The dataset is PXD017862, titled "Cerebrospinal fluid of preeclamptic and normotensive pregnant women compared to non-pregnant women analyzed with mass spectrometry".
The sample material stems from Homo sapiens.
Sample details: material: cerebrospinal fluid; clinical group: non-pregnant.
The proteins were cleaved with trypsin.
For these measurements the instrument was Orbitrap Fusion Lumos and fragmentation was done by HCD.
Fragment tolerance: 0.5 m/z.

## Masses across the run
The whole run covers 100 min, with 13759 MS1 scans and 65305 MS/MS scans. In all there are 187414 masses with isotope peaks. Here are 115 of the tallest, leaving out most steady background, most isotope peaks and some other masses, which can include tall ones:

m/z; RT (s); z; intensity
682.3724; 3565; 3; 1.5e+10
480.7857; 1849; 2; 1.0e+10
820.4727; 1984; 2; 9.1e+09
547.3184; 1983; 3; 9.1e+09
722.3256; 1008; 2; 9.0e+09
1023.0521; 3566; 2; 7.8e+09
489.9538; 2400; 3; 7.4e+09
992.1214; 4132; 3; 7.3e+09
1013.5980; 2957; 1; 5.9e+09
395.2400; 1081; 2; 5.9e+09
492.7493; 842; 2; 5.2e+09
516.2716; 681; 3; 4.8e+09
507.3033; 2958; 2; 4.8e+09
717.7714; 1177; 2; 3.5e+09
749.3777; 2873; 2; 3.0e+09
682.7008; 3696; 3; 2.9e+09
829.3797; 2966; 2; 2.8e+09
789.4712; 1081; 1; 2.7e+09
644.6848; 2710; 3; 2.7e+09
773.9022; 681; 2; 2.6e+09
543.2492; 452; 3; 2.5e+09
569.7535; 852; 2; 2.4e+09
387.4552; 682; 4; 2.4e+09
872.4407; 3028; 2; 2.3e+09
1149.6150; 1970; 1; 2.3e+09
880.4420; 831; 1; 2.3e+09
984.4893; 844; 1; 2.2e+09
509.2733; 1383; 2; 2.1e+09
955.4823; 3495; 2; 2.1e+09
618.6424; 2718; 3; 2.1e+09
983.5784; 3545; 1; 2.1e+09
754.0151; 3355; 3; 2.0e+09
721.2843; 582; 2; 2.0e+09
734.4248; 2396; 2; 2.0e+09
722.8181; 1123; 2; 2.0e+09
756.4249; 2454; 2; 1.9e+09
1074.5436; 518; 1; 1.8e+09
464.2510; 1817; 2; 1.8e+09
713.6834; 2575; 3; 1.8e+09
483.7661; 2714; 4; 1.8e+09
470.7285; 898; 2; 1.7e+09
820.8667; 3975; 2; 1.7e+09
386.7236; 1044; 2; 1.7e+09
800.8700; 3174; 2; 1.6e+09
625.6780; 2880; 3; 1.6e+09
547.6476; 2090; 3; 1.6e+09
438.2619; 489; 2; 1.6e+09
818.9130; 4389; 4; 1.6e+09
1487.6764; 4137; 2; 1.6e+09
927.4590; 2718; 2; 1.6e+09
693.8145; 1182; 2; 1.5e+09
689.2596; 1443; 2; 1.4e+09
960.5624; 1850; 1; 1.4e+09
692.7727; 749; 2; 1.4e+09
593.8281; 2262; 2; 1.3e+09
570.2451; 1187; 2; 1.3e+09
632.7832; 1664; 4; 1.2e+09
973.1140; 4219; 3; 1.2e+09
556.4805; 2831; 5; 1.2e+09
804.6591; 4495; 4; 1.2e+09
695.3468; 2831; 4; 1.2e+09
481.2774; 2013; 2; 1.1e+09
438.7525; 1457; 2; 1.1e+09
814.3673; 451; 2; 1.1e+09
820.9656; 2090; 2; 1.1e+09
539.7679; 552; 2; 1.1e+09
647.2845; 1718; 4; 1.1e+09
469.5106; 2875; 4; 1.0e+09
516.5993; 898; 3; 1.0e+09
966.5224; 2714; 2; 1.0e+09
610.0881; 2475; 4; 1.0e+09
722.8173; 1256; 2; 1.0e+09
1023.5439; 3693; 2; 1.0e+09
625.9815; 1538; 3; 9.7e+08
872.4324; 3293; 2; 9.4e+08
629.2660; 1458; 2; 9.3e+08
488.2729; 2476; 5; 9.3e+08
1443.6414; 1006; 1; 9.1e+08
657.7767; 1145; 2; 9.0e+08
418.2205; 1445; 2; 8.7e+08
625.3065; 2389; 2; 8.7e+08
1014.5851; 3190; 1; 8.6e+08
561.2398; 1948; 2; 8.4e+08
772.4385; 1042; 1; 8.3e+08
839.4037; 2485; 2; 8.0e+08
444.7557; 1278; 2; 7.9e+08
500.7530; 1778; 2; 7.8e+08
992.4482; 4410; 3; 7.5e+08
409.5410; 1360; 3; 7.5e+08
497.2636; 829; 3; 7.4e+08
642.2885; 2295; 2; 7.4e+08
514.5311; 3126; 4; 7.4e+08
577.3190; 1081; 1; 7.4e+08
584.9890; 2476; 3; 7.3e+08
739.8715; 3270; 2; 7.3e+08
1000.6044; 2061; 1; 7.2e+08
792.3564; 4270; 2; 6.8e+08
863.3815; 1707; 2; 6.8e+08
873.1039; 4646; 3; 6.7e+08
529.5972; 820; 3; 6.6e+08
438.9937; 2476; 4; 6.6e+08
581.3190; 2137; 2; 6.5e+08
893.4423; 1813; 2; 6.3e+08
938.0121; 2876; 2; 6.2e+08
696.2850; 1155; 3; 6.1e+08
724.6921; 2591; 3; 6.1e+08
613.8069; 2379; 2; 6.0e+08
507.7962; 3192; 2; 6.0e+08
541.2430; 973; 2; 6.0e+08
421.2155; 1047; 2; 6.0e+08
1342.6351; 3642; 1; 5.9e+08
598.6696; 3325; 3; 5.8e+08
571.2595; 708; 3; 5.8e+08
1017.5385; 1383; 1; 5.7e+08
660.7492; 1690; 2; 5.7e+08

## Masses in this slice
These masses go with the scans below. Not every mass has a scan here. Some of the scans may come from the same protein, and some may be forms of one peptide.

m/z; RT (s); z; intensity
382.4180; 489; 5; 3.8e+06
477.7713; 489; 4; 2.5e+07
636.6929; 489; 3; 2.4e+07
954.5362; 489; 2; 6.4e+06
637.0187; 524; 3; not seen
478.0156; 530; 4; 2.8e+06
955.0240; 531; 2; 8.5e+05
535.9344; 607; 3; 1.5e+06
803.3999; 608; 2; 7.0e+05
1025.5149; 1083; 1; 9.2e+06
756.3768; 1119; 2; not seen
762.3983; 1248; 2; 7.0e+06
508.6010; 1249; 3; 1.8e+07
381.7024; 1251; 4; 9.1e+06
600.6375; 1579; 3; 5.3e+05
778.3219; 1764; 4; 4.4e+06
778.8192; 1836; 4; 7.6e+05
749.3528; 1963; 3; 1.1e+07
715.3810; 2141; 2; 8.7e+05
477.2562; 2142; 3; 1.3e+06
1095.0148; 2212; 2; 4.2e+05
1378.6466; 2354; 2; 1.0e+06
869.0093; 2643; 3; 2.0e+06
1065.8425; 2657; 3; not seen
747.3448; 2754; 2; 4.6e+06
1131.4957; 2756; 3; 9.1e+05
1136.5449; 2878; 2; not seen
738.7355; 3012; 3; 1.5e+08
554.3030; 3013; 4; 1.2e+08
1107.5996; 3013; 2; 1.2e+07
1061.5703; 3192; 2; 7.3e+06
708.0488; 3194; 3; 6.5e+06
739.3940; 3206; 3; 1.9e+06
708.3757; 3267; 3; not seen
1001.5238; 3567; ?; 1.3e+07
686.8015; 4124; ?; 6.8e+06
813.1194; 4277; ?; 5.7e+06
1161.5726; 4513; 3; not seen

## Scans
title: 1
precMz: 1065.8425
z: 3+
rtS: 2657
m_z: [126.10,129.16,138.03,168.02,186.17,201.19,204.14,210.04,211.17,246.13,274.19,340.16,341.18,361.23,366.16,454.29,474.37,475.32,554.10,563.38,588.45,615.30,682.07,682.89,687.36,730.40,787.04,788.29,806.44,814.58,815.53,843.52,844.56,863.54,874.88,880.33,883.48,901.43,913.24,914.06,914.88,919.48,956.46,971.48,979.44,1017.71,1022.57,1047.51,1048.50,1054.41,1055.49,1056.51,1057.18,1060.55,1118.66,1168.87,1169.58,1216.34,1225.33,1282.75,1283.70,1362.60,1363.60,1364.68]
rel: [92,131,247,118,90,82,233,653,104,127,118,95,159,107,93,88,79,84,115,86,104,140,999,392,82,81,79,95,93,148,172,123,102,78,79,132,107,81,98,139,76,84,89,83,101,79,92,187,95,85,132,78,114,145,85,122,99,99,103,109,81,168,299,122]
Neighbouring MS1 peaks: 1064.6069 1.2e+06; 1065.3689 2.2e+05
Peak identities: 129.16 -> y1-H2O, 210.04 -> b4^2, 246.13 -> b2, 361.23 -> b3, 615.30 -> y5, 843.52 -> y7, 956.46 -> y8, 1055.49 -> y9, 1056.51 -> y9+i, 1168.87 -> y21^2 or y10, 1216.34 -> y22-H2O^2, 1225.33 -> y22^2 or b23-H2O^2, 1282.75 -> y11 or y23^2
Peptide candidates:
#1 MNN[+0.9840]GDVDLTSDRYSMVGGNLVINNPDKQK, very low
#2 MNNGDVDLTSDRYSMVGGNLVINN[+0.9840]PDKQK, very low
#3 MNNGDVDLTSDRYSMVGGN[+0.9840]LVINNPDKQK, very low
Positional isomers that this scan does not fully resolve.
Protein: Contactin-1 (CNTN1, Q12860), if the peptide is right

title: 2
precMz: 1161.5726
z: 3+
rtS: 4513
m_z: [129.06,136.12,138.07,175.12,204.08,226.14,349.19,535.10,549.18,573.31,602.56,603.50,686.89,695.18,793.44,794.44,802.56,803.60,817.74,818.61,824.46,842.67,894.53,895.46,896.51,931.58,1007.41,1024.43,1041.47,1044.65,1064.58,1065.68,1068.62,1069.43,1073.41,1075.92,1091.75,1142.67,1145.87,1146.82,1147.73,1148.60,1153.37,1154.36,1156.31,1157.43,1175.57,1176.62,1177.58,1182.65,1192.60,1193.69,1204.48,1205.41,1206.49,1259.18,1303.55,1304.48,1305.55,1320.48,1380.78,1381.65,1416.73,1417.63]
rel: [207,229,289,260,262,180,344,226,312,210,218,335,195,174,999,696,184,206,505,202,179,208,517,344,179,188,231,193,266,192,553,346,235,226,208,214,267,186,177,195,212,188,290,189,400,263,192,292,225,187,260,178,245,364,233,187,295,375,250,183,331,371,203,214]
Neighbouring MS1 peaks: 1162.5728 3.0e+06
Peak identities: 129.06 -> y1-H2O, 136.12 -> imm Y, 175.12 -> y3^2, 349.19 -> y3, 549.18 -> y5, 793.44 -> y7, 817.74 -> y16^2, 824.46 -> b7, 894.53 -> y8, 895.46 -> y8+i, 1007.41 -> y9, 1024.43 -> b9-NH3, 1041.47 -> b9, 1064.58 -> y10, 1065.68 -> y10+i, 1145.87 -> b22^2, 1175.57 -> y11-NH3, 1192.60 -> y11, 1193.69 -> y11+i, 1204.48 -> b10, 1303.55 -> b11, 1380.78 -> y13 or y27^2, 1416.73 -> b12, 1417.63 -> b12+i
Peptide candidates:
#1 KFDFQGTCNYVLATTGCPGVSTQGLTPFTVTTK, high
Protein: IgGFc-binding protein (FCGBP, Q9Y6R7)

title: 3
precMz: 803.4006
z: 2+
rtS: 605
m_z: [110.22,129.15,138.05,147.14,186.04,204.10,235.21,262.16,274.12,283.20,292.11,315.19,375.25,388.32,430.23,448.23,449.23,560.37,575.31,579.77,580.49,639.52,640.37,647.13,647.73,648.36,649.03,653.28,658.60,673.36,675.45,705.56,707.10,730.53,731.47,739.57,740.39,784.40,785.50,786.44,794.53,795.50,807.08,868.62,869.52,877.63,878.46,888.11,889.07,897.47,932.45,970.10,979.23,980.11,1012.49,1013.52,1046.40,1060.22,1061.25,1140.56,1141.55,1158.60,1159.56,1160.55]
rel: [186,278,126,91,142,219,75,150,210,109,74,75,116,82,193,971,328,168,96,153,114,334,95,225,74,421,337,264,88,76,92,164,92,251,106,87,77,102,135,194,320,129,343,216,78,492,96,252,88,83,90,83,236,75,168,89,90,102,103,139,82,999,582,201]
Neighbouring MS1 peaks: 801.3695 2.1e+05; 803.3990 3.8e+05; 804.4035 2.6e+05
Peak identities: 110.22 -> imm H, 129.15 -> y1-H2O, 147.14 -> y1, 262.16 -> y2, 283.20 -> a2, 375.25 -> y3, 430.23 -> b3-H2O, 448.23 -> b3, 449.23 -> b3+i, 560.37 -> y5, 579.77 -> y10^2, 639.52 -> y11-H2O^2, 648.36 -> y11^2, 675.45 -> y6, 784.40 -> b6-H2O, 785.50 -> b6-NH3, 786.44 -> y7-H2O, 794.53 -> precursor-H2O^2, 932.45 -> y8, 1046.40 -> b8, 1140.56 -> y10-H2O, 1141.55 -> y10-H2O+i, 1158.60 -> y10, 1159.56 -> y10+i
Peptide candidates:
#1 FYHPEKEDGKLN[+0.9840]K, very high
Protein: Complement C3 (C3, P01024)

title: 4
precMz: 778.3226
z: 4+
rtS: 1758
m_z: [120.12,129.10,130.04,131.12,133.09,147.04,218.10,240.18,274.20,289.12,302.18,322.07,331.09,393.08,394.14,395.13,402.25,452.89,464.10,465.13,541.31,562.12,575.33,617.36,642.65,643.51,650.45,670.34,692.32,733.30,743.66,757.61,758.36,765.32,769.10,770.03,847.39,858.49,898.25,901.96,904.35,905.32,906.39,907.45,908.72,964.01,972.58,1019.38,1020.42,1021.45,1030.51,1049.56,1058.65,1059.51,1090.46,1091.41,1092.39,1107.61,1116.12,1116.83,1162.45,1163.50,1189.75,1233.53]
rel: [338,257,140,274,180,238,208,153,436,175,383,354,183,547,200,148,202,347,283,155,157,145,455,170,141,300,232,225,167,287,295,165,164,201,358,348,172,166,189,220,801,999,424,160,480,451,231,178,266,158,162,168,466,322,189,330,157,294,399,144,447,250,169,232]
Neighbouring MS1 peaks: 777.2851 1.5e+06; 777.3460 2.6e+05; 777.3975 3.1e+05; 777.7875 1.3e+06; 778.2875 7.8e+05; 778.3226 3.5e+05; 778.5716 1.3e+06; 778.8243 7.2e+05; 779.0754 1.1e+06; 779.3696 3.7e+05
Peak identities: 120.12 -> imm F, 129.10 -> y1-H2O, 147.04 -> y1, 274.20 -> b2, 331.09 -> b3, 402.25 -> b4, 562.12 -> b5, 575.33 -> y5, 650.45 -> y11^2, 733.30 -> b7, 743.66 -> y12^2, 908.72 -> y15^2, 972.58 -> y16^2, 1058.65 -> y18^2, 1116.12 -> y19^2, 1162.45 -> y10, 1163.50 -> y10+i, 1189.75 -> y20^2
Peptide candidates:
#1 LC[+57.0215]GAC[+57.0215]GNFDGDQTNDWHDSQEKPAMEK, very high
Protein: IgGFc-binding protein (FCGBP, Q9Y6R7)

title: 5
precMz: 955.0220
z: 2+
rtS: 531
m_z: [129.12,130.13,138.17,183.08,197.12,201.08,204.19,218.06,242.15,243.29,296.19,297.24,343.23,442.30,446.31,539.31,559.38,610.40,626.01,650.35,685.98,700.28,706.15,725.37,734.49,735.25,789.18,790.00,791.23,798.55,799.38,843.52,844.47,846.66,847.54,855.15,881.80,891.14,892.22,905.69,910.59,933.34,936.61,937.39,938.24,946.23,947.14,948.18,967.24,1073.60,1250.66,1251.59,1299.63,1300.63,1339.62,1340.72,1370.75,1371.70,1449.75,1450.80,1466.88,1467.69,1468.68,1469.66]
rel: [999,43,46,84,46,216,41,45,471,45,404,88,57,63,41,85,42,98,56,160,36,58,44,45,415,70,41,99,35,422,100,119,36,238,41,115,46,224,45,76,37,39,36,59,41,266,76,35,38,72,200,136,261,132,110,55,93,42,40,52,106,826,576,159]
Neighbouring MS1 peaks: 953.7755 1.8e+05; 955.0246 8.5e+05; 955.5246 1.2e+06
Peak identities: 129.12 -> y1-H2O, 183.08 -> b2-H2O, 201.08 -> b2, 218.06 -> y2, 296.19 -> b3-H2O, 442.30 -> b4, 539.31 -> b5, 559.38 -> y5, 610.40 -> b6, 650.35 -> y11^2, 685.98 -> y12^2, 725.37 -> y13-H2O^2, 734.49 -> y13^2, 798.55 -> y14^2, 843.52 -> y7, 844.47 -> y7+i, 855.15 -> y15^2, 905.69 -> y16^2, 937.39 -> b9, 938.24 -> b9+i, 946.23 -> precursor-H2O^2, 1073.60 -> y9, 1299.63 -> y11, 1300.63 -> y11+i, 1370.75 -> y12, 1371.70 -> y12+i, 1449.75 -> y13-H2O, 1450.80 -> y13-NH3, 1467.69 -> y13, 1468.68 -> y13+i
Peptide candidates:
#1 VTIKPAPETEKRPQ[+0.9840]DAK, high
Protein: Complement C3 (C3, P01024)

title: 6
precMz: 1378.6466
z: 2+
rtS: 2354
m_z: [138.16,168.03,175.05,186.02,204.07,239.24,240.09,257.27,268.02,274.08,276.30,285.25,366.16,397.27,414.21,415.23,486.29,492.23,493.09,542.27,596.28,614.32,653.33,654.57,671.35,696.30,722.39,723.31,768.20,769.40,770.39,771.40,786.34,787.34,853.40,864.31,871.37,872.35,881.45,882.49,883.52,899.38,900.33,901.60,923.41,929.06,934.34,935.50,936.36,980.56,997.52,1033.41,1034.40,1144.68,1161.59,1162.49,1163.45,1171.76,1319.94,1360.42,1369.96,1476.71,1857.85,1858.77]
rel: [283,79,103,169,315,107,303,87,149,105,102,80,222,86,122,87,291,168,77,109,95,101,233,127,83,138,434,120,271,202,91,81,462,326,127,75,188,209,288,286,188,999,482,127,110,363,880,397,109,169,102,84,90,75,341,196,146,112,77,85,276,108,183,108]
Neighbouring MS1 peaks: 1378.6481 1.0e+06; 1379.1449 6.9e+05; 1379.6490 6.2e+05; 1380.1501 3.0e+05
Peak identities: 175.05 -> y1, 268.02 -> b3-H2O, 276.30 -> y2, 397.27 -> b4-NH3, 414.21 -> b4, 492.23 -> y4, 542.27 -> b5, 653.33 -> b6-H2O, 671.35 -> b6, 722.39 -> y6, 723.31 -> y6+i, 768.20 -> b7-H2O, 786.34 -> b7, 871.37 -> a8 or y16-H2O^2, 881.45 -> b8-H2O, 899.38 -> b8, 900.33 -> b8+i, 929.06 -> y17^2, 934.34 -> y8, 935.50 -> y8+i, 1033.41 -> y9, 1144.68 -> y10-NH3, 1161.59 -> y10, 1162.49 -> y10+i, 1171.76 -> y21^2, 1369.96 -> precursor-NH3^2, 1476.71 -> y13
Peptide candidates:
#1 EGVQKEDIPPADLSDQVPDTESETR selected as M+1, high
Protein: Complement C3 (C3, P01024)

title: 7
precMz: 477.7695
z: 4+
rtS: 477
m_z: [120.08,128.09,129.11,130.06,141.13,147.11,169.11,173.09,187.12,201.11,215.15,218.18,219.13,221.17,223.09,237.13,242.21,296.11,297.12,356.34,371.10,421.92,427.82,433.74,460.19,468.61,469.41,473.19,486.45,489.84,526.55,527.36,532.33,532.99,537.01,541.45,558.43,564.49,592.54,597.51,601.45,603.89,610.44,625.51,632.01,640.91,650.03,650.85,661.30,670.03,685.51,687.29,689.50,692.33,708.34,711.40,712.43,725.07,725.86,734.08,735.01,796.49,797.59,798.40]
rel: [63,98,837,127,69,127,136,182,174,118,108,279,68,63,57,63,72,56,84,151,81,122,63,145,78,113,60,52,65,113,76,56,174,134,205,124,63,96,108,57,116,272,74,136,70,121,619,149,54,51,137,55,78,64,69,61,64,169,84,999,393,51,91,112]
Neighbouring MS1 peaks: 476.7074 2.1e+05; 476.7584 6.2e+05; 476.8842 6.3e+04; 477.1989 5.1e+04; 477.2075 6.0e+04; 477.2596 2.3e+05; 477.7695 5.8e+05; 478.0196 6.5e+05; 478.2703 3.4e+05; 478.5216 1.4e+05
Compared with scan 5, this peptide measures about 0.98 Da lighter. Recurring here: that scan's b2, b6, y2, y11^2, y12^2, y13^2 and y14^2.
Peak identities: 129.11 -> y1-H2O, 147.11 -> y1, 173.09 -> a2, 201.11 -> b2, 218.18 -> y2, 296.11 -> b3-H2O, 421.92 -> y7^2, 433.74 -> y11^3, 486.45 -> y8^2, 489.84 -> y13^3, 537.01 -> y9^2, 558.43 -> y5, 601.45 -> y10^2, 603.89 -> y16^3, 610.44 -> b6, 650.03 -> y11^2, 685.51 -> y12^2, 689.50 -> b7-H2O, 734.08 -> y13^2, 798.40 -> y14^2
Peptide candidates:
#1 VTIKPAPETEKRPQDAK, very high
Protein: Complement C3 (C3, P01024)

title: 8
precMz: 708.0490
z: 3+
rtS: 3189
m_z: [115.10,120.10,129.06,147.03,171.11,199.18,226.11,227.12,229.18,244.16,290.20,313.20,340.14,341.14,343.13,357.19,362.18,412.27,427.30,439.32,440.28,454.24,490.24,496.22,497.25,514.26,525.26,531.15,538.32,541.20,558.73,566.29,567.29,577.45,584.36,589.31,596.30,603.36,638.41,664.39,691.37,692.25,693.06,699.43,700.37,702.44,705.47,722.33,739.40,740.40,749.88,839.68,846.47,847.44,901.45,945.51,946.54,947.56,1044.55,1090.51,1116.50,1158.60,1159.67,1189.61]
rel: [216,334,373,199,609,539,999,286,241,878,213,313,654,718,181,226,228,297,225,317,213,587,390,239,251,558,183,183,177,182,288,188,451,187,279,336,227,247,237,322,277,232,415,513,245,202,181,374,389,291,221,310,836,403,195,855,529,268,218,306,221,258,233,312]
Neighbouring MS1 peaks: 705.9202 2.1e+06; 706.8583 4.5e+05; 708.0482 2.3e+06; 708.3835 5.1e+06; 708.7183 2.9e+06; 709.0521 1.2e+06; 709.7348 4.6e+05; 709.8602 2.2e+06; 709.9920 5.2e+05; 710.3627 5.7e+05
Peak identities: 120.10 -> imm F, 129.06 -> y1-H2O, 147.03 -> y1, 171.11 -> a2, 199.18 -> b2, 226.11 -> y2-H2O, 244.16 -> y2, 313.20 -> b3, 357.19 -> y3, 427.30 -> b4, 496.22 -> b5-H2O, 497.25 -> b5-NH3, 514.26 -> b5, 566.29 -> y5-H2O, 584.36 -> y5, 589.31 -> b11^2, 699.43 -> y6, 700.37 -> y6+i, 702.44 -> precursor-H2O^3, 722.33 -> b7-NH3, 739.40 -> b7, 846.47 -> y7, 847.44 -> y7+i, 945.51 -> y8, 946.54 -> y8+i, 1044.55 -> y9, 1158.60 -> y10, 1159.67 -> y10+i
Peptide candidates:
#1 VVNNSPQPQNVVFDVQIPK, very high
Protein: Inter-alpha-trypsin inhibitor heavy chain H2 (ITIH2, P19823)

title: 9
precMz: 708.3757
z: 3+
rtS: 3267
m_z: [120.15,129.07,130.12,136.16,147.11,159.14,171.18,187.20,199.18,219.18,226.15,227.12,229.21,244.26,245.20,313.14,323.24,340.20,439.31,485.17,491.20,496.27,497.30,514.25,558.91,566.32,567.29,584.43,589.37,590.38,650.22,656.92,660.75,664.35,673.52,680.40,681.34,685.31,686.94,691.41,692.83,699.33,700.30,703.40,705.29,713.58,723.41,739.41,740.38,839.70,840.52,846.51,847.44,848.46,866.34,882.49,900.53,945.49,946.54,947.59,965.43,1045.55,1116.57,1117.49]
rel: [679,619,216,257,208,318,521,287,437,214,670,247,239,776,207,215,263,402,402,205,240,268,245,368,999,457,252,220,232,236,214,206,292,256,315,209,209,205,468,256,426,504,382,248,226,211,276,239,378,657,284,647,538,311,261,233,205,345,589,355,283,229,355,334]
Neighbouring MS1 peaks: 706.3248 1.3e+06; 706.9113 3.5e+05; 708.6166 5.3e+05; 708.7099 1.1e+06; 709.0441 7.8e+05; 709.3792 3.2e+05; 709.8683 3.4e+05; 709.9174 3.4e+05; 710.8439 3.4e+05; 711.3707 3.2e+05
Peak identities: 120.15 -> imm F, 129.07 -> y1-H2O, 147.11 -> y1, 171.18 -> a2, 199.18 -> b2, 226.15 -> y2-H2O, 244.26 -> y2, 313.14 -> b3, 485.17 -> y4, 496.27 -> b5-H2O, 514.25 -> b5, 566.32 -> y5-H2O, 584.43 -> y5, 681.34 -> y6-H2O, 692.83 -> y12^2, 699.33 -> y6, 739.41 -> b7, 846.51 -> y7, 945.49 -> y8, 965.43 -> b9
Peptide candidates:
#1 VVNNSPQPQ[+0.9840]NVVFDVQIPK, low
#2 VVNNSPQPQN[+0.9840]VVFDVQIPK, very low
#3 VVNNSPQ[+0.9840]PQNVVFDVQIPK, very low
Positional isomers that this scan does not fully resolve.
Protein: Inter-alpha-trypsin inhibitor heavy chain H2 (ITIH2, P19823), if the peptide is right

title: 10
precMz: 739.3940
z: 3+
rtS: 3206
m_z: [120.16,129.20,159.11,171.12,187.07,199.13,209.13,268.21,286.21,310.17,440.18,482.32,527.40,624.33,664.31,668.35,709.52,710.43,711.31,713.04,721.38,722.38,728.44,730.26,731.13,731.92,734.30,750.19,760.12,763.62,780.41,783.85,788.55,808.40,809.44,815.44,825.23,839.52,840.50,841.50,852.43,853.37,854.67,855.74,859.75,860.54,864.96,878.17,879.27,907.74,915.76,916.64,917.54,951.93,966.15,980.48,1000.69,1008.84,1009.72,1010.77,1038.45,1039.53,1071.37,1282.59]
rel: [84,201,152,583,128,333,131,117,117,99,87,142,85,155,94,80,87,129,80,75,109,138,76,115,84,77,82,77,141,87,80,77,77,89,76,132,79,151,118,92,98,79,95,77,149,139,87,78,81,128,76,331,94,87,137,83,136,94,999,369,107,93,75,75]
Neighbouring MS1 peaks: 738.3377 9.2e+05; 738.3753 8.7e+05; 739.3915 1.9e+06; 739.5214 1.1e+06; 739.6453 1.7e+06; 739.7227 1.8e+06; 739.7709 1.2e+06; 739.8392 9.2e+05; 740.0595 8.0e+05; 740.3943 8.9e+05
Peak identities: 159.11 -> imm W, 171.12 -> a2, 199.13 -> b2, 268.21 -> b3-H2O, 286.21 -> b3, 310.17 -> y2, 624.33 -> y5, 710.43 -> y11^2, 721.38 -> y6-H2O, 722.38 -> y6-NH3, 760.12 -> y12^2, 825.23 -> b15^2, 852.43 -> y7, 859.75 -> y14^2, 916.64 -> y15^2, 966.15 -> y16^2, 1000.69 -> y17-H2O^2, 1009.72 -> y17^2, 1038.45 -> y8, 1282.59 -> y10
Peptide candidates:
#1 VVSVLTVVHQ[+0.9840]DWLN[+0.9840]GKEYK, high
Protein: Immunoglobulin heavy constant gamma 2 (IGHG2, P01859)

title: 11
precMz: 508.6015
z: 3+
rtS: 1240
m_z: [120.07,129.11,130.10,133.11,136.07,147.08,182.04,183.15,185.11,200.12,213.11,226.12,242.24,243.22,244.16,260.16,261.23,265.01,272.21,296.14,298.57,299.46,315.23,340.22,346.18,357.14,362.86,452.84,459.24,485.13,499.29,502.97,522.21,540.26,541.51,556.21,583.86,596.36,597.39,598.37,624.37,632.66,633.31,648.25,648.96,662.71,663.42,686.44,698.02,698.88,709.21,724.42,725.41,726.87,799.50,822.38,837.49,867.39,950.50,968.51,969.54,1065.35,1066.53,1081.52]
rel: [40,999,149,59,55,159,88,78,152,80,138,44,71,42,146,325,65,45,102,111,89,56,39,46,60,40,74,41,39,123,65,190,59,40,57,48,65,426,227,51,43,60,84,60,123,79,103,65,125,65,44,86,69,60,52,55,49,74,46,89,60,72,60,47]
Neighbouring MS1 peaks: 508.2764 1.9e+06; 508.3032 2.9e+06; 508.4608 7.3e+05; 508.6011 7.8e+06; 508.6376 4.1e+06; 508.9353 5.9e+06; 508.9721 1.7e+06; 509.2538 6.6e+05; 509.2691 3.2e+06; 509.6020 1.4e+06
Peak identities: 120.07 -> imm F, 129.11 -> y1-H2O, 147.08 -> y1, 182.04 -> b2-H2O, 200.12 -> b2, 213.11 -> b4-H2O^2, 242.24 -> y2-H2O, 260.16 -> y2, 315.23 -> b3, 357.14 -> y3-H2O, 485.13 -> y12^3 or y8^2, 522.21 -> y4, 556.21 -> b5, 596.36 -> y10-H2O^2, 662.71 -> y11^2, 726.87 -> y12^2, 867.39 -> y7, 950.50 -> y8-H2O, 968.51 -> y8, 969.54 -> y8+i, 1081.52 -> y9
Peptide candidates:
#1 AKDQLTCNKFDLK, very high
Protein: Complement C3 (C3, P01024)

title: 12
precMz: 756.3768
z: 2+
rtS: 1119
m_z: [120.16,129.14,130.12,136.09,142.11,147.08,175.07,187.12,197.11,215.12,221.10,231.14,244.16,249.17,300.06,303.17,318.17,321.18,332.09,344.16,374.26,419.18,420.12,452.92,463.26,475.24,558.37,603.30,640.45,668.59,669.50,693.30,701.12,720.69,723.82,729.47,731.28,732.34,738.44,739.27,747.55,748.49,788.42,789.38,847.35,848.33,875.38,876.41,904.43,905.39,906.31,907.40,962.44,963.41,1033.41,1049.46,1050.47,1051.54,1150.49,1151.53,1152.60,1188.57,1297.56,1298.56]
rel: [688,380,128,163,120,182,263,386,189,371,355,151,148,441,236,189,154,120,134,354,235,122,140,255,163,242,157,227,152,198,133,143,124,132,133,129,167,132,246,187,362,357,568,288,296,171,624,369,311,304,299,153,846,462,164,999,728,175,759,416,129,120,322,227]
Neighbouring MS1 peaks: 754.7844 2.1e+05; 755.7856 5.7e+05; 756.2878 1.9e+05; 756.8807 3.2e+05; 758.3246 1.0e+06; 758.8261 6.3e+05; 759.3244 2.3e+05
Peak identities: 120.16 -> imm F, 175.07 -> y1, 187.12 -> a2, 197.11 -> b2-H2O, 215.12 -> b2, 303.17 -> y2, 344.16 -> b3-H2O, 374.26 -> y3, 463.26 -> b4, 475.24 -> y4, 603.30 -> y5, 640.45 -> y12-H2O^2, 731.28 -> y6, 747.55 -> precursor-H2O^2, 788.42 -> y7, 789.38 -> y7+i, 875.38 -> y8, 876.41 -> y8+i, 962.44 -> y9, 963.41 -> y9+i, 1049.46 -> y10, 1050.47 -> y10+i, 1150.49 -> y11, 1151.53 -> y11+i, 1297.56 -> y12, 1298.56 -> y12+i
Peptide candidates:
#1 LTFTSSSGQQTAQR, very high
Protein: Complement C3 (C3, P01024)

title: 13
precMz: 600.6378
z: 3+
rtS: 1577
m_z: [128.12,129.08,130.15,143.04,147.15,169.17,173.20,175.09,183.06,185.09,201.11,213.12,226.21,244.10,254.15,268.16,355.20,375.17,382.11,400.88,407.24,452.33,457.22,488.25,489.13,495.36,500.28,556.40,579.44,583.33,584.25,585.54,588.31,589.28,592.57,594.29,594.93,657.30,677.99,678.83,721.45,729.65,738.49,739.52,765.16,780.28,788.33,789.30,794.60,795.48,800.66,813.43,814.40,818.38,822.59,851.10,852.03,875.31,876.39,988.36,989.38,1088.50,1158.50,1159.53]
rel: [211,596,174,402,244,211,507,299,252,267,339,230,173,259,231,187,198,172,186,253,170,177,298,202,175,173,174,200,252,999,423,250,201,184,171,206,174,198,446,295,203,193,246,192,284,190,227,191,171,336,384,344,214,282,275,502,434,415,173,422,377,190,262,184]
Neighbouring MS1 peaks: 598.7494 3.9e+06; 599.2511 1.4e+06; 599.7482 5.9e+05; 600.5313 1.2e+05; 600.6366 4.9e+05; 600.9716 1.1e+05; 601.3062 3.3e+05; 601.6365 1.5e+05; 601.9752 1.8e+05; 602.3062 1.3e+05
Peak identities: 129.08 -> y1-H2O, 147.15 -> y1, 173.20 -> a2, 183.06 -> b2-H2O, 201.11 -> b2, 244.10 -> a3, 254.15 -> b3-H2O or y4^2, 452.33 -> y13^3, 594.29 -> y5, 677.99 -> y13^2, 721.45 -> y14^2, 765.16 -> y15^2, 788.33 -> y7, 800.66 -> y16^2, 818.38 -> b17-H2O^2, 851.10 -> y17^2, 875.31 -> y8, 876.39 -> y8+i, 988.36 -> y9, 1158.50 -> y11, 1159.53 -> y11+i
Peptide candidates:
#1 VTASSPVAVLSGHSC[+57.0215]AQ[+0.9840]K, high
Protein: IgGFc-binding protein (FCGBP, Q9Y6R7)

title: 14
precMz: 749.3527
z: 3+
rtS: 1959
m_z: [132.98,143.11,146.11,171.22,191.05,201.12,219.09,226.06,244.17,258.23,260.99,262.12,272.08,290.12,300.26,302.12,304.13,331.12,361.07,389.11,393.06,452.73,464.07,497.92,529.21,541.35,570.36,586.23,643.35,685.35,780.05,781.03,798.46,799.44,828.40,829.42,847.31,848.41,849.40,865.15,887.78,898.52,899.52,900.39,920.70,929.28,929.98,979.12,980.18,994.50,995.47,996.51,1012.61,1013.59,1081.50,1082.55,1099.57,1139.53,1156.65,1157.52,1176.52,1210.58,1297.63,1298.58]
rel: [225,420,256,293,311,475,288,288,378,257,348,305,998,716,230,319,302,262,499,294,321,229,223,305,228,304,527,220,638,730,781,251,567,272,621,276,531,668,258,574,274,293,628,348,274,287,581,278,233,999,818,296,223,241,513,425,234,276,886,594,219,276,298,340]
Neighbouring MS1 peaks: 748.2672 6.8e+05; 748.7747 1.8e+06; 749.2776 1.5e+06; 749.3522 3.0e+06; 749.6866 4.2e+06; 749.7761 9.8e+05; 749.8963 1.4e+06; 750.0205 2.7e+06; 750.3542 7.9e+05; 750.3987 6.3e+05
Peak identities: 191.05 -> a2, 201.12 -> b2-H2O, 219.09 -> b2, 272.08 -> b3-H2O, 290.12 -> b3, 389.11 -> b4, 497.92 -> y9^2, 541.35 -> y10^2, 570.36 -> y5, 685.35 -> y6, 780.05 -> y14^2, 798.46 -> y7, 799.44 -> y7+i, 848.41 -> b8, 849.40 -> b8+i, 865.15 -> y16^2, 898.52 -> b17-H2O^2, 929.28 -> y17^2, 979.12 -> y18^2, 994.50 -> y9, 1081.50 -> y10, 1082.55 -> y10+i, 1210.58 -> y11, 1297.63 -> y12
Peptide candidates:
#1 MSAVEGIC[+57.0215]TSESPVIDHQGTK, very high
Protein: Complement C5 (C5, P01031)

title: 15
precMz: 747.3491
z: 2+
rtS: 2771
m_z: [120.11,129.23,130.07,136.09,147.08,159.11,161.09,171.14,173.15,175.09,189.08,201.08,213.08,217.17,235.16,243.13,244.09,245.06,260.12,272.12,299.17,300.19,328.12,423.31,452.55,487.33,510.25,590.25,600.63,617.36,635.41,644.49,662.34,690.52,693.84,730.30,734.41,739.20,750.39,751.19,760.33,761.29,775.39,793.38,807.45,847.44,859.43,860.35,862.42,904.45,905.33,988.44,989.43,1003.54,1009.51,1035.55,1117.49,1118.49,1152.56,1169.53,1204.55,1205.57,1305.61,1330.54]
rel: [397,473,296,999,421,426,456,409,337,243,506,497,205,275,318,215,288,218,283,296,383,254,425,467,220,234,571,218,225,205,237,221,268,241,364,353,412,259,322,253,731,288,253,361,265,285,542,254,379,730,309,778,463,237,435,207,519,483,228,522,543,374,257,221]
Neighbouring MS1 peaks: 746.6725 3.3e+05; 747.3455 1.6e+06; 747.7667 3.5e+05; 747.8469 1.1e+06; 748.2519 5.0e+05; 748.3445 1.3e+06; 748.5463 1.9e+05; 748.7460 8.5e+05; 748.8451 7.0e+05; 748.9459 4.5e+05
Peak identities: 120.11 -> imm F, 136.09 -> imm Y, 147.08 -> y1, 161.09 -> a2, 171.14 -> b2-H2O, 189.08 -> b2, 243.13 -> y2-NH3, 260.12 -> y2, 272.12 -> b3-H2O, 423.31 -> y3, 644.49 -> y11-H2O^2, 734.41 -> b7, 760.33 -> y6, 761.29 -> y6+i, 859.43 -> y7, 860.35 -> y7+i, 988.44 -> y8, 989.43 -> y8+i, 1117.49 -> y9, 1204.55 -> y10, 1205.57 -> y10+i, 1305.61 -> y11
Peptide candidates:
#1 TSTSEEVCSFYLK, high
Protein: Complement C5 (C5, P01031)

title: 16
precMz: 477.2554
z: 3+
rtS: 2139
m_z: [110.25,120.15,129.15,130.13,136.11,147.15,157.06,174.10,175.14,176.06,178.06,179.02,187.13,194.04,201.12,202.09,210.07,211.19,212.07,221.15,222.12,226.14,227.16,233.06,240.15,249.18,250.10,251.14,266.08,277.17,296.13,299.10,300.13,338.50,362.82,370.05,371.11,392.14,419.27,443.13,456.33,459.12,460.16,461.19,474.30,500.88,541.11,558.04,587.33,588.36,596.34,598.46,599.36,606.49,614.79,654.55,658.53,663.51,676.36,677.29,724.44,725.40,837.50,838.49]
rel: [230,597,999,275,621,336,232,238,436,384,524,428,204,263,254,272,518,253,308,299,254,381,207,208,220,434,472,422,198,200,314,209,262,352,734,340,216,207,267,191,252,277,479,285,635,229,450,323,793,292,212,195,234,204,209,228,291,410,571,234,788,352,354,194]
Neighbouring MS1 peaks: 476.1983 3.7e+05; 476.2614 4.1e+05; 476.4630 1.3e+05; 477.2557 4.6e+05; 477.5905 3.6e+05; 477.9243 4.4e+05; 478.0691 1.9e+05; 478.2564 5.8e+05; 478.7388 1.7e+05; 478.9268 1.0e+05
Peak identities: 136.11 -> imm Y, 157.06 -> y1-H2O, 174.10 -> a2, 175.14 -> y1, 202.09 -> b2, 299.10 -> b3-NH3, 362.82 -> y6^2, 419.27 -> y7^2, 456.33 -> y4-H2O, 474.30 -> y4, 500.88 -> y8^2, 558.04 -> y9^2, 587.33 -> y5, 588.36 -> y5+i, 614.79 -> y10^2, 658.53 -> y11^2, 724.44 -> y6, 725.40 -> y6+i, 837.50 -> y7, 838.49 -> y7+i
Peptide candidates:
#1 NSNNYLHLSVLR, very high
Protein: Complement C3 (C3, P01024)

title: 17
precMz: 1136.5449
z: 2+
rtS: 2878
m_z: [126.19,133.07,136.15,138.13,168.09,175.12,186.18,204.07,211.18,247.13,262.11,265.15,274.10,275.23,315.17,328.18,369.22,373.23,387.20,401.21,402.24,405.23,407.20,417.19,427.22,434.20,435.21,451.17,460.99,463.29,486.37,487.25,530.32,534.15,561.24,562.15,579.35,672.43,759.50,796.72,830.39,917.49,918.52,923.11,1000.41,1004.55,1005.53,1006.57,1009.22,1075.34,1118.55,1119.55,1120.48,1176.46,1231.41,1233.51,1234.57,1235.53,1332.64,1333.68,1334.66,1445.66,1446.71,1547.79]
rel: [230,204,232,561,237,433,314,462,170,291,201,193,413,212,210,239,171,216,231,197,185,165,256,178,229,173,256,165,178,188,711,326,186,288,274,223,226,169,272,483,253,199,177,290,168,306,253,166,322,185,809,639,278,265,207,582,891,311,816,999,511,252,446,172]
Peak identities: 175.12 -> y1, 247.13 -> b2-H2O, 265.15 -> b2, 274.10 -> y2, 373.23 -> y3, 407.20 -> b3-H2O, 486.37 -> y4, 579.35 -> b5-H2O, 672.43 -> y6, 759.50 -> y7, 830.39 -> y8, 917.49 -> y9, 1004.55 -> y10, 1119.55 -> y11, 1120.48 -> y11+i, 1234.57 -> y12, 1235.53 -> y12+i, 1333.68 -> y13, 1334.66 -> y13+i, 1446.71 -> y14, 1547.79 -> y15
Peptide candidates:
#1 YTC[+57.0215]TAQTIVDN[+0.9840]SSASADLVVR, moderate
#2 YTC[+57.0215]TAQ[+0.9840]TIVDNSSASADLVVR, very low
Positional isomers that this scan does not fully resolve.
Protein: Contactin-1 (CNTN1, Q12860)

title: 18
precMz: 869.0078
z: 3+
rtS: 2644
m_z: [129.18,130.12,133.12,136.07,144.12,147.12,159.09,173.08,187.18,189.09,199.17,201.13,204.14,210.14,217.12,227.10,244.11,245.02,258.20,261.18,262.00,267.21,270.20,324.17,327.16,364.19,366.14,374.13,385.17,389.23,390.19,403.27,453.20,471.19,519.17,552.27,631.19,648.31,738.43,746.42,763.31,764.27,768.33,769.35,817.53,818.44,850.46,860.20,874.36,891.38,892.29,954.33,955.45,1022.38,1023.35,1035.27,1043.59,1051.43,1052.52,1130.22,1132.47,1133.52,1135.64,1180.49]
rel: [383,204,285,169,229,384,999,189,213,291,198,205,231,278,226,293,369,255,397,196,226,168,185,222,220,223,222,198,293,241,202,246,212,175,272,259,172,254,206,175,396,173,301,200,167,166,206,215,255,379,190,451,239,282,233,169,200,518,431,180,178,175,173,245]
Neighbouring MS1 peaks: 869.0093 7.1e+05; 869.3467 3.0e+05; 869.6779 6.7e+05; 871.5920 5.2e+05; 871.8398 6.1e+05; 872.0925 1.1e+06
Peak identities: 129.18 -> y1-H2O, 147.12 -> y1, 159.09 -> imm W, 189.09 -> a2, 199.17 -> b2-H2O, 217.12 -> b2, 385.17 -> b3-H2O or b6^2, 390.19 -> y3, 403.27 -> b3, 519.17 -> y4, 631.19 -> b5, 648.31 -> y5, 763.31 -> y6, 764.27 -> y6+i, 768.33 -> b6, 874.36 -> y7-NH3, 891.38 -> y7, 892.29 -> y7+i, 954.33 -> b7, 955.45 -> b7+i, 1043.59 -> b16^2, 1051.43 -> y8 or b8, 1180.49 -> y9 or b9
Peptide candidates:
#1 DTWVEHWPEEDEC[+57.0215]QDEEN[+0.9840]QK selected as M+1, high
Protein: Complement C3 (C3, P01024)

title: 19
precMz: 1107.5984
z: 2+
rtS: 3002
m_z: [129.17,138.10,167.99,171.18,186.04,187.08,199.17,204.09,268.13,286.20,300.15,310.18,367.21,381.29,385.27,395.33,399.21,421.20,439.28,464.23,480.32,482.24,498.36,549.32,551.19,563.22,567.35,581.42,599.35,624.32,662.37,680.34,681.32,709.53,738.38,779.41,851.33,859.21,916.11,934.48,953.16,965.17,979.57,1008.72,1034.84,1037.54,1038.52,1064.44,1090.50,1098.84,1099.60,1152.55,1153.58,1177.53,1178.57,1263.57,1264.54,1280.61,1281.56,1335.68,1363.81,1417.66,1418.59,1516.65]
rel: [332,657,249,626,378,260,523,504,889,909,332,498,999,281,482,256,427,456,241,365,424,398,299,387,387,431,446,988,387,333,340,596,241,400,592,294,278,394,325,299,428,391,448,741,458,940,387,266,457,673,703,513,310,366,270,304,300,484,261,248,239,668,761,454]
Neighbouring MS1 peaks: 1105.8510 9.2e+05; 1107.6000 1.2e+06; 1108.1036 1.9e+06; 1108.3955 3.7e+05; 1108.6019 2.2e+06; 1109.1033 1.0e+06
Compared with scan 10, this peptide measures about 1.98 Da lighter. The peaks in common include that scan's b2, b3, y2 and y5.
Peak identities: 129.17 -> y1-H2O, 171.18 -> a2, 199.17 -> b2, 268.13 -> b3-H2O, 286.20 -> b3, 310.18 -> y2, 367.21 -> b4-H2O, 385.27 -> b4, 439.28 -> y3, 480.32 -> b5-H2O, 498.36 -> b5, 567.35 -> y4, 581.42 -> b6-H2O, 599.35 -> b6, 624.32 -> y5, 680.34 -> b7-H2O, 681.32 -> b7-H2O+i, 709.53 -> y11^2, 738.38 -> y6, 779.41 -> b8-H2O, 851.33 -> y7, 859.21 -> y14^2, 934.48 -> b9, 953.16 -> b17^2, 965.17 -> y16^2, 1008.72 -> y17^2, 1037.54 -> y8, 1038.52 -> y8+i, 1098.84 -> precursor-H2O^2, 1152.55 -> y9, 1153.58 -> y9+i, 1177.53 -> b11, 1178.57 -> b11+i, 1280.61 -> y10, 1281.56 -> y10+i, 1335.68 -> a12, 1363.81 -> b12, 1417.66 -> y11, 1516.65 -> y12
Peptide candidates:
#1 VVSVLTVVHQDWLNGKEYK, very high
Protein: Immunoglobulin heavy constant gamma 2 (IGHG2, P01859)

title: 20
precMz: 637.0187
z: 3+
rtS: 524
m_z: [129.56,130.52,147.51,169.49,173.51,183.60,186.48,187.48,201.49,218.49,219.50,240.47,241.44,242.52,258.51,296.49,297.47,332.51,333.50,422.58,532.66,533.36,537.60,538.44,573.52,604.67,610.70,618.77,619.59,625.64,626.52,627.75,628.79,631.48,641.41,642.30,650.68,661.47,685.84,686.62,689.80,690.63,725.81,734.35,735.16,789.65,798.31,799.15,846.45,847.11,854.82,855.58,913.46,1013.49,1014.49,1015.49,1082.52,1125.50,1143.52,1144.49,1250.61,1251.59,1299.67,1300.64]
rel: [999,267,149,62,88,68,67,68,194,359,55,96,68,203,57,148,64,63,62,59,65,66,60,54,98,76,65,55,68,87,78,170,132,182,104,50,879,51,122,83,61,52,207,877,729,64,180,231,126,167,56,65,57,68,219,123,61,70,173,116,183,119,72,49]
Same neutral mass as scan 5, at another charge and at about the same time. Recurring here: scan 5's b2, b6, y2, y11^2 and y13^2.
Peak identities: 129.56 -> y1-H2O, 147.51 -> y1, 173.51 -> a2, 201.49 -> b2, 218.49 -> y2, 296.49 -> b3-H2O, 422.58 -> y7^2, 537.60 -> y9^2, 610.70 -> b6, 631.48 -> precursor-H2O^3, 650.68 -> y11^2, 689.80 -> b7-H2O, 725.81 -> y13-H2O^2, 734.35 -> y13^2, 846.45 -> y15-H2O^2 or b15^2
Peptide candidates:
#1 VTIKPAPETEKRPQ[+0.9840]DAK, high
Protein: Complement C3 (C3, P01024)

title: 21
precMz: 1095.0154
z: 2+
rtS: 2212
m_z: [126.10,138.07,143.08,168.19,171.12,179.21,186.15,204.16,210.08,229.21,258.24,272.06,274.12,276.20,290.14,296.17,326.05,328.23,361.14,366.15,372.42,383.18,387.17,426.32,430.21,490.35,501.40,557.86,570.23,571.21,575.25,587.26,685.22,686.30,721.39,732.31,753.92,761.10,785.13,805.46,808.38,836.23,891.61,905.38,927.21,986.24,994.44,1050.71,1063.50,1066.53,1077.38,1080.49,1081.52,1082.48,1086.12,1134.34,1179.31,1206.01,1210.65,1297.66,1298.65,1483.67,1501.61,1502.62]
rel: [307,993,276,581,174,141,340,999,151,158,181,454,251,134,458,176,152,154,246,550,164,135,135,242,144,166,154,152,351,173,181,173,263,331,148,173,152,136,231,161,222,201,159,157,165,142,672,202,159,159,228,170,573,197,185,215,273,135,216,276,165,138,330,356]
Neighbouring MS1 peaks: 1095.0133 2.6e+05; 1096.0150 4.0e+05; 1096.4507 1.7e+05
Against scan 14, the neutral mass is about 57.02 Da lighter. The peaks in common include scan 14's b3, y5, y6, y9, y10, y11 and y12.
Peak identities: 272.06 -> b3-H2O, 290.14 -> b3, 361.14 -> a4, 570.23 -> y5, 571.21 -> y5+i, 575.25 -> b6, 685.22 -> y6, 986.24 -> y19^2, 994.44 -> y9, 1063.50 -> y10-H2O, 1081.52 -> y10, 1082.48 -> y10+i, 1086.12 -> precursor-H2O^2, 1210.65 -> y11, 1297.66 -> y12, 1298.65 -> y12+i, 1483.67 -> y14-H2O, 1501.61 -> y14, 1502.62 -> y14+i
Peptide candidates:
#1 MSAVEGICTSESPVIDHQGTK, very high
Protein: Complement C5 (C5, P01031)

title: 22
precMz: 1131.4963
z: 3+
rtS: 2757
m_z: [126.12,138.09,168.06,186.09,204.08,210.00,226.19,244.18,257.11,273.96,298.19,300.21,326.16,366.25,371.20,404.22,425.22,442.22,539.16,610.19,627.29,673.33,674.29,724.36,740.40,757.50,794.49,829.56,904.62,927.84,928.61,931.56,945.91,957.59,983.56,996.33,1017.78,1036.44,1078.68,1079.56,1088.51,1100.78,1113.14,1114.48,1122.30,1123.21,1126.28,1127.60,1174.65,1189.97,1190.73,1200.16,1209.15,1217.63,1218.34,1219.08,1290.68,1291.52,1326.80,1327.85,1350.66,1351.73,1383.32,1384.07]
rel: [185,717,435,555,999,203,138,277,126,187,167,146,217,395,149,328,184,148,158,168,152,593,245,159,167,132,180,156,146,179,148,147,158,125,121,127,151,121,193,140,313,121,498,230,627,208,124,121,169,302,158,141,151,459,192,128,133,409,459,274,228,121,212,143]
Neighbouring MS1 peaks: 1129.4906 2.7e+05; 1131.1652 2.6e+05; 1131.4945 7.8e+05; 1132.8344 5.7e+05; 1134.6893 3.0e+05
Peak identities: 186.09 -> b5^2, 226.19 -> y2-H2O, 244.18 -> y2, 300.21 -> b4, 371.20 -> b5, 404.22 -> y3, 425.22 -> b6-NH3, 442.22 -> b6, 539.16 -> b7-NH3, 610.19 -> b8-NH3, 627.29 -> b8, 673.33 -> y6, 674.29 -> y6+i, 740.40 -> b9, 757.50 -> b16-H2O^2, 794.49 -> b10-NH3, 945.91 -> b19^2, 1088.51 -> y19^2, 1217.63 -> y22^2, 1291.52 -> y23^2, 1326.80 -> y24^2, 1383.32 -> y25^2
Peptide candidates:
#1 GGGQAANALAFGNSWQ[+0.9840]EETRPGC[+57.0215]GATEPGDC[+57.0215]PK selected as M+1, high
Protein: IgGFc-binding protein (FCGBP, Q9Y6R7)

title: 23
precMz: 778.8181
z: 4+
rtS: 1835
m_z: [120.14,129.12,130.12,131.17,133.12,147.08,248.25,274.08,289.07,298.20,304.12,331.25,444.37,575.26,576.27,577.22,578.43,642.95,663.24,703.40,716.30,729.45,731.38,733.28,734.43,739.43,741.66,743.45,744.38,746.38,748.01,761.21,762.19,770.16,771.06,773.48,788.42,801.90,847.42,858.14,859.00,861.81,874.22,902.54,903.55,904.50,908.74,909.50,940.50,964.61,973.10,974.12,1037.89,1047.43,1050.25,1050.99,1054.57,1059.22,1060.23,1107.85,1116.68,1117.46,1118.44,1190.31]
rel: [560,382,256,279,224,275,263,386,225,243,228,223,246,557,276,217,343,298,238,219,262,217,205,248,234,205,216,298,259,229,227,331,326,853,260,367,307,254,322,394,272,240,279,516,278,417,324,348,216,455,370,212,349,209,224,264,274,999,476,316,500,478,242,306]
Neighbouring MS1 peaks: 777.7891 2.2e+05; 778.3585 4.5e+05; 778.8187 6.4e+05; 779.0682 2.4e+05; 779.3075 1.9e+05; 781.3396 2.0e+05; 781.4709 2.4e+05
Peak identities: 120.14 -> imm F, 129.12 -> y1-H2O, 147.08 -> y1, 274.08 -> b2, 331.25 -> b3, 575.26 -> y5, 576.27 -> y5+i, 703.40 -> y6, 716.30 -> b7-NH3, 733.28 -> b7, 743.45 -> y12^2, 858.14 -> y14^2, 902.54 -> b24^3, 908.74 -> y15^2, 973.10 -> y16^2, 1047.43 -> y9, 1059.22 -> y18^2, 1116.68 -> y19^2, 1190.31 -> y20^2
Peptide candidates:
#1 LC[+57.0215]GAC[+57.0215]GNFDGDQTN[+0.9840]DWHDSQEKPAMEK selected as M+1, moderate
#2 LC[+57.0215]GAC[+57.0215]GNFDGDQ[+0.9840]TNDWHDSQEKPAMEK selected as M+1, very low
Protein: IgGFc-binding protein (FCGBP, Q9Y6R7)

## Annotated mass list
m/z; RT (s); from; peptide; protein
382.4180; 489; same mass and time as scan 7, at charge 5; VTIKPAPETEKRPQDAK; C3
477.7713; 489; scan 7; VTIKPAPETEKRPQDAK; C3
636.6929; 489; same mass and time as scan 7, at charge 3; VTIKPAPETEKRPQDAK; C3
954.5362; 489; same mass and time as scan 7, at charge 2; VTIKPAPETEKRPQDAK; C3
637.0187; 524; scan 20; VTIKPAPETEKRPQ[+0.9840]DAK; C3
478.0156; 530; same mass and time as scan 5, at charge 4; VTIKPAPETEKRPQ[+0.9840]DAK; C3
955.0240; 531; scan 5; VTIKPAPETEKRPQ[+0.9840]DAK; C3
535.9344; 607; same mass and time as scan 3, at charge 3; FYHPEKEDGKLN[+0.9840]K; C3
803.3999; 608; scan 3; FYHPEKEDGKLN[+0.9840]K; C3
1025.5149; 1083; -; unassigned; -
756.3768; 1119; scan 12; LTFTSSSGQQTAQR; C3
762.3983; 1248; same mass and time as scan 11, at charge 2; AKDQLTCNKFDLK; C3
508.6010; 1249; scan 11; AKDQLTCNKFDLK; C3
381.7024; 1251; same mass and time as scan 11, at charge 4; AKDQLTCNKFDLK; C3
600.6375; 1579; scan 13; VTASSPVAVLSGHSC[+57.0215]AQ[+0.9840]K; FCGBP
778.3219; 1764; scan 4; LC[+57.0215]GAC[+57.0215]GNFDGDQTNDWHDSQEKPAMEK; FCGBP
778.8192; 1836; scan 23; LC[+57.0215]GAC[+57.0215]GNFDGDQTN[+0.9840]DWHDSQEKPAMEK selected as M+1 (uncertain); FCGBP
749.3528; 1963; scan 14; MSAVEGIC[+57.0215]TSESPVIDHQGTK; C5
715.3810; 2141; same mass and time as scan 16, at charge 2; NSNNYLHLSVLR; C3
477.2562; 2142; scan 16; NSNNYLHLSVLR; C3
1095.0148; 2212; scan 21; MSAVEGICTSESPVIDHQGTK; C5
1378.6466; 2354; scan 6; EGVQKEDIPPADLSDQVPDTESETR selected as M+1; C3
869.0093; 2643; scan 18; DTWVEHWPEEDEC[+57.0215]QDEEN[+0.9840]QK selected as M+1; C3
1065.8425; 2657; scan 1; MNN[+0.9840]GDVDLTSDRYSMVGGNLVINNPDKQK (only a guess); CNTN1, if the peptide is right
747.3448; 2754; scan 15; TSTSEEVCSFYLK; C5
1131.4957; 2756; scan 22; GGGQAANALAFGNSWQ[+0.9840]EETRPGC[+57.0215]GATEPGDC[+57.0215]PK selected as M+1; FCGBP
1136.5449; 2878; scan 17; YTC[+57.0215]TAQTIVDN[+0.9840]SSASADLVVR (site uncertain); CNTN1
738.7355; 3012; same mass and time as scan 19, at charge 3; VVSVLTVVHQDWLNGKEYK; IGHG2
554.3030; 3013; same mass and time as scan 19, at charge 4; VVSVLTVVHQDWLNGKEYK; IGHG2
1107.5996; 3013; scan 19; VVSVLTVVHQDWLNGKEYK; IGHG2
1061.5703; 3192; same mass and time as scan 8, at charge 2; VVNNSPQPQNVVFDVQIPK; ITIH2
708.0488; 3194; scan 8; VVNNSPQPQNVVFDVQIPK; ITIH2
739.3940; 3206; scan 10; VVSVLTVVHQ[+0.9840]DWLN[+0.9840]GKEYK; IGHG2
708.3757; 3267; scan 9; VVNNSPQPQ[+0.9840]NVVFDVQIPK (only a guess); ITIH2, if the peptide is right
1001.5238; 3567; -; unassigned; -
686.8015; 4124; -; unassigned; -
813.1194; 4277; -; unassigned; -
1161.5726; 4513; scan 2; KFDFQGTCNYVLATTGCPGVSTQGLTPFTVTTK; FCGBP

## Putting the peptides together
- Scans 2, 4, 13, 22 and 23: 4 peptides of IgGFc-binding protein (FCGBP, Q9Y6R7). These scans cover residues 214-231, 1018-1050, 1688-1720 and 5368-5394 of its 5405 residues.
- Scans 3, 5, 6, 7, 11, 12, 16, 18 and 20: 7 peptides of Complement C3 (C3, P01024). These scans cover residues 451-462, 644-657, 955-979, 1352-1381, 1492-1504 and 1625-1644 of its 1663 residues.
- Scans 14, 15 and 21: 2 peptides of Complement C5 (C5, P01031). These scans cover residues 859-879 and 1368-1380 of its 1676 residues.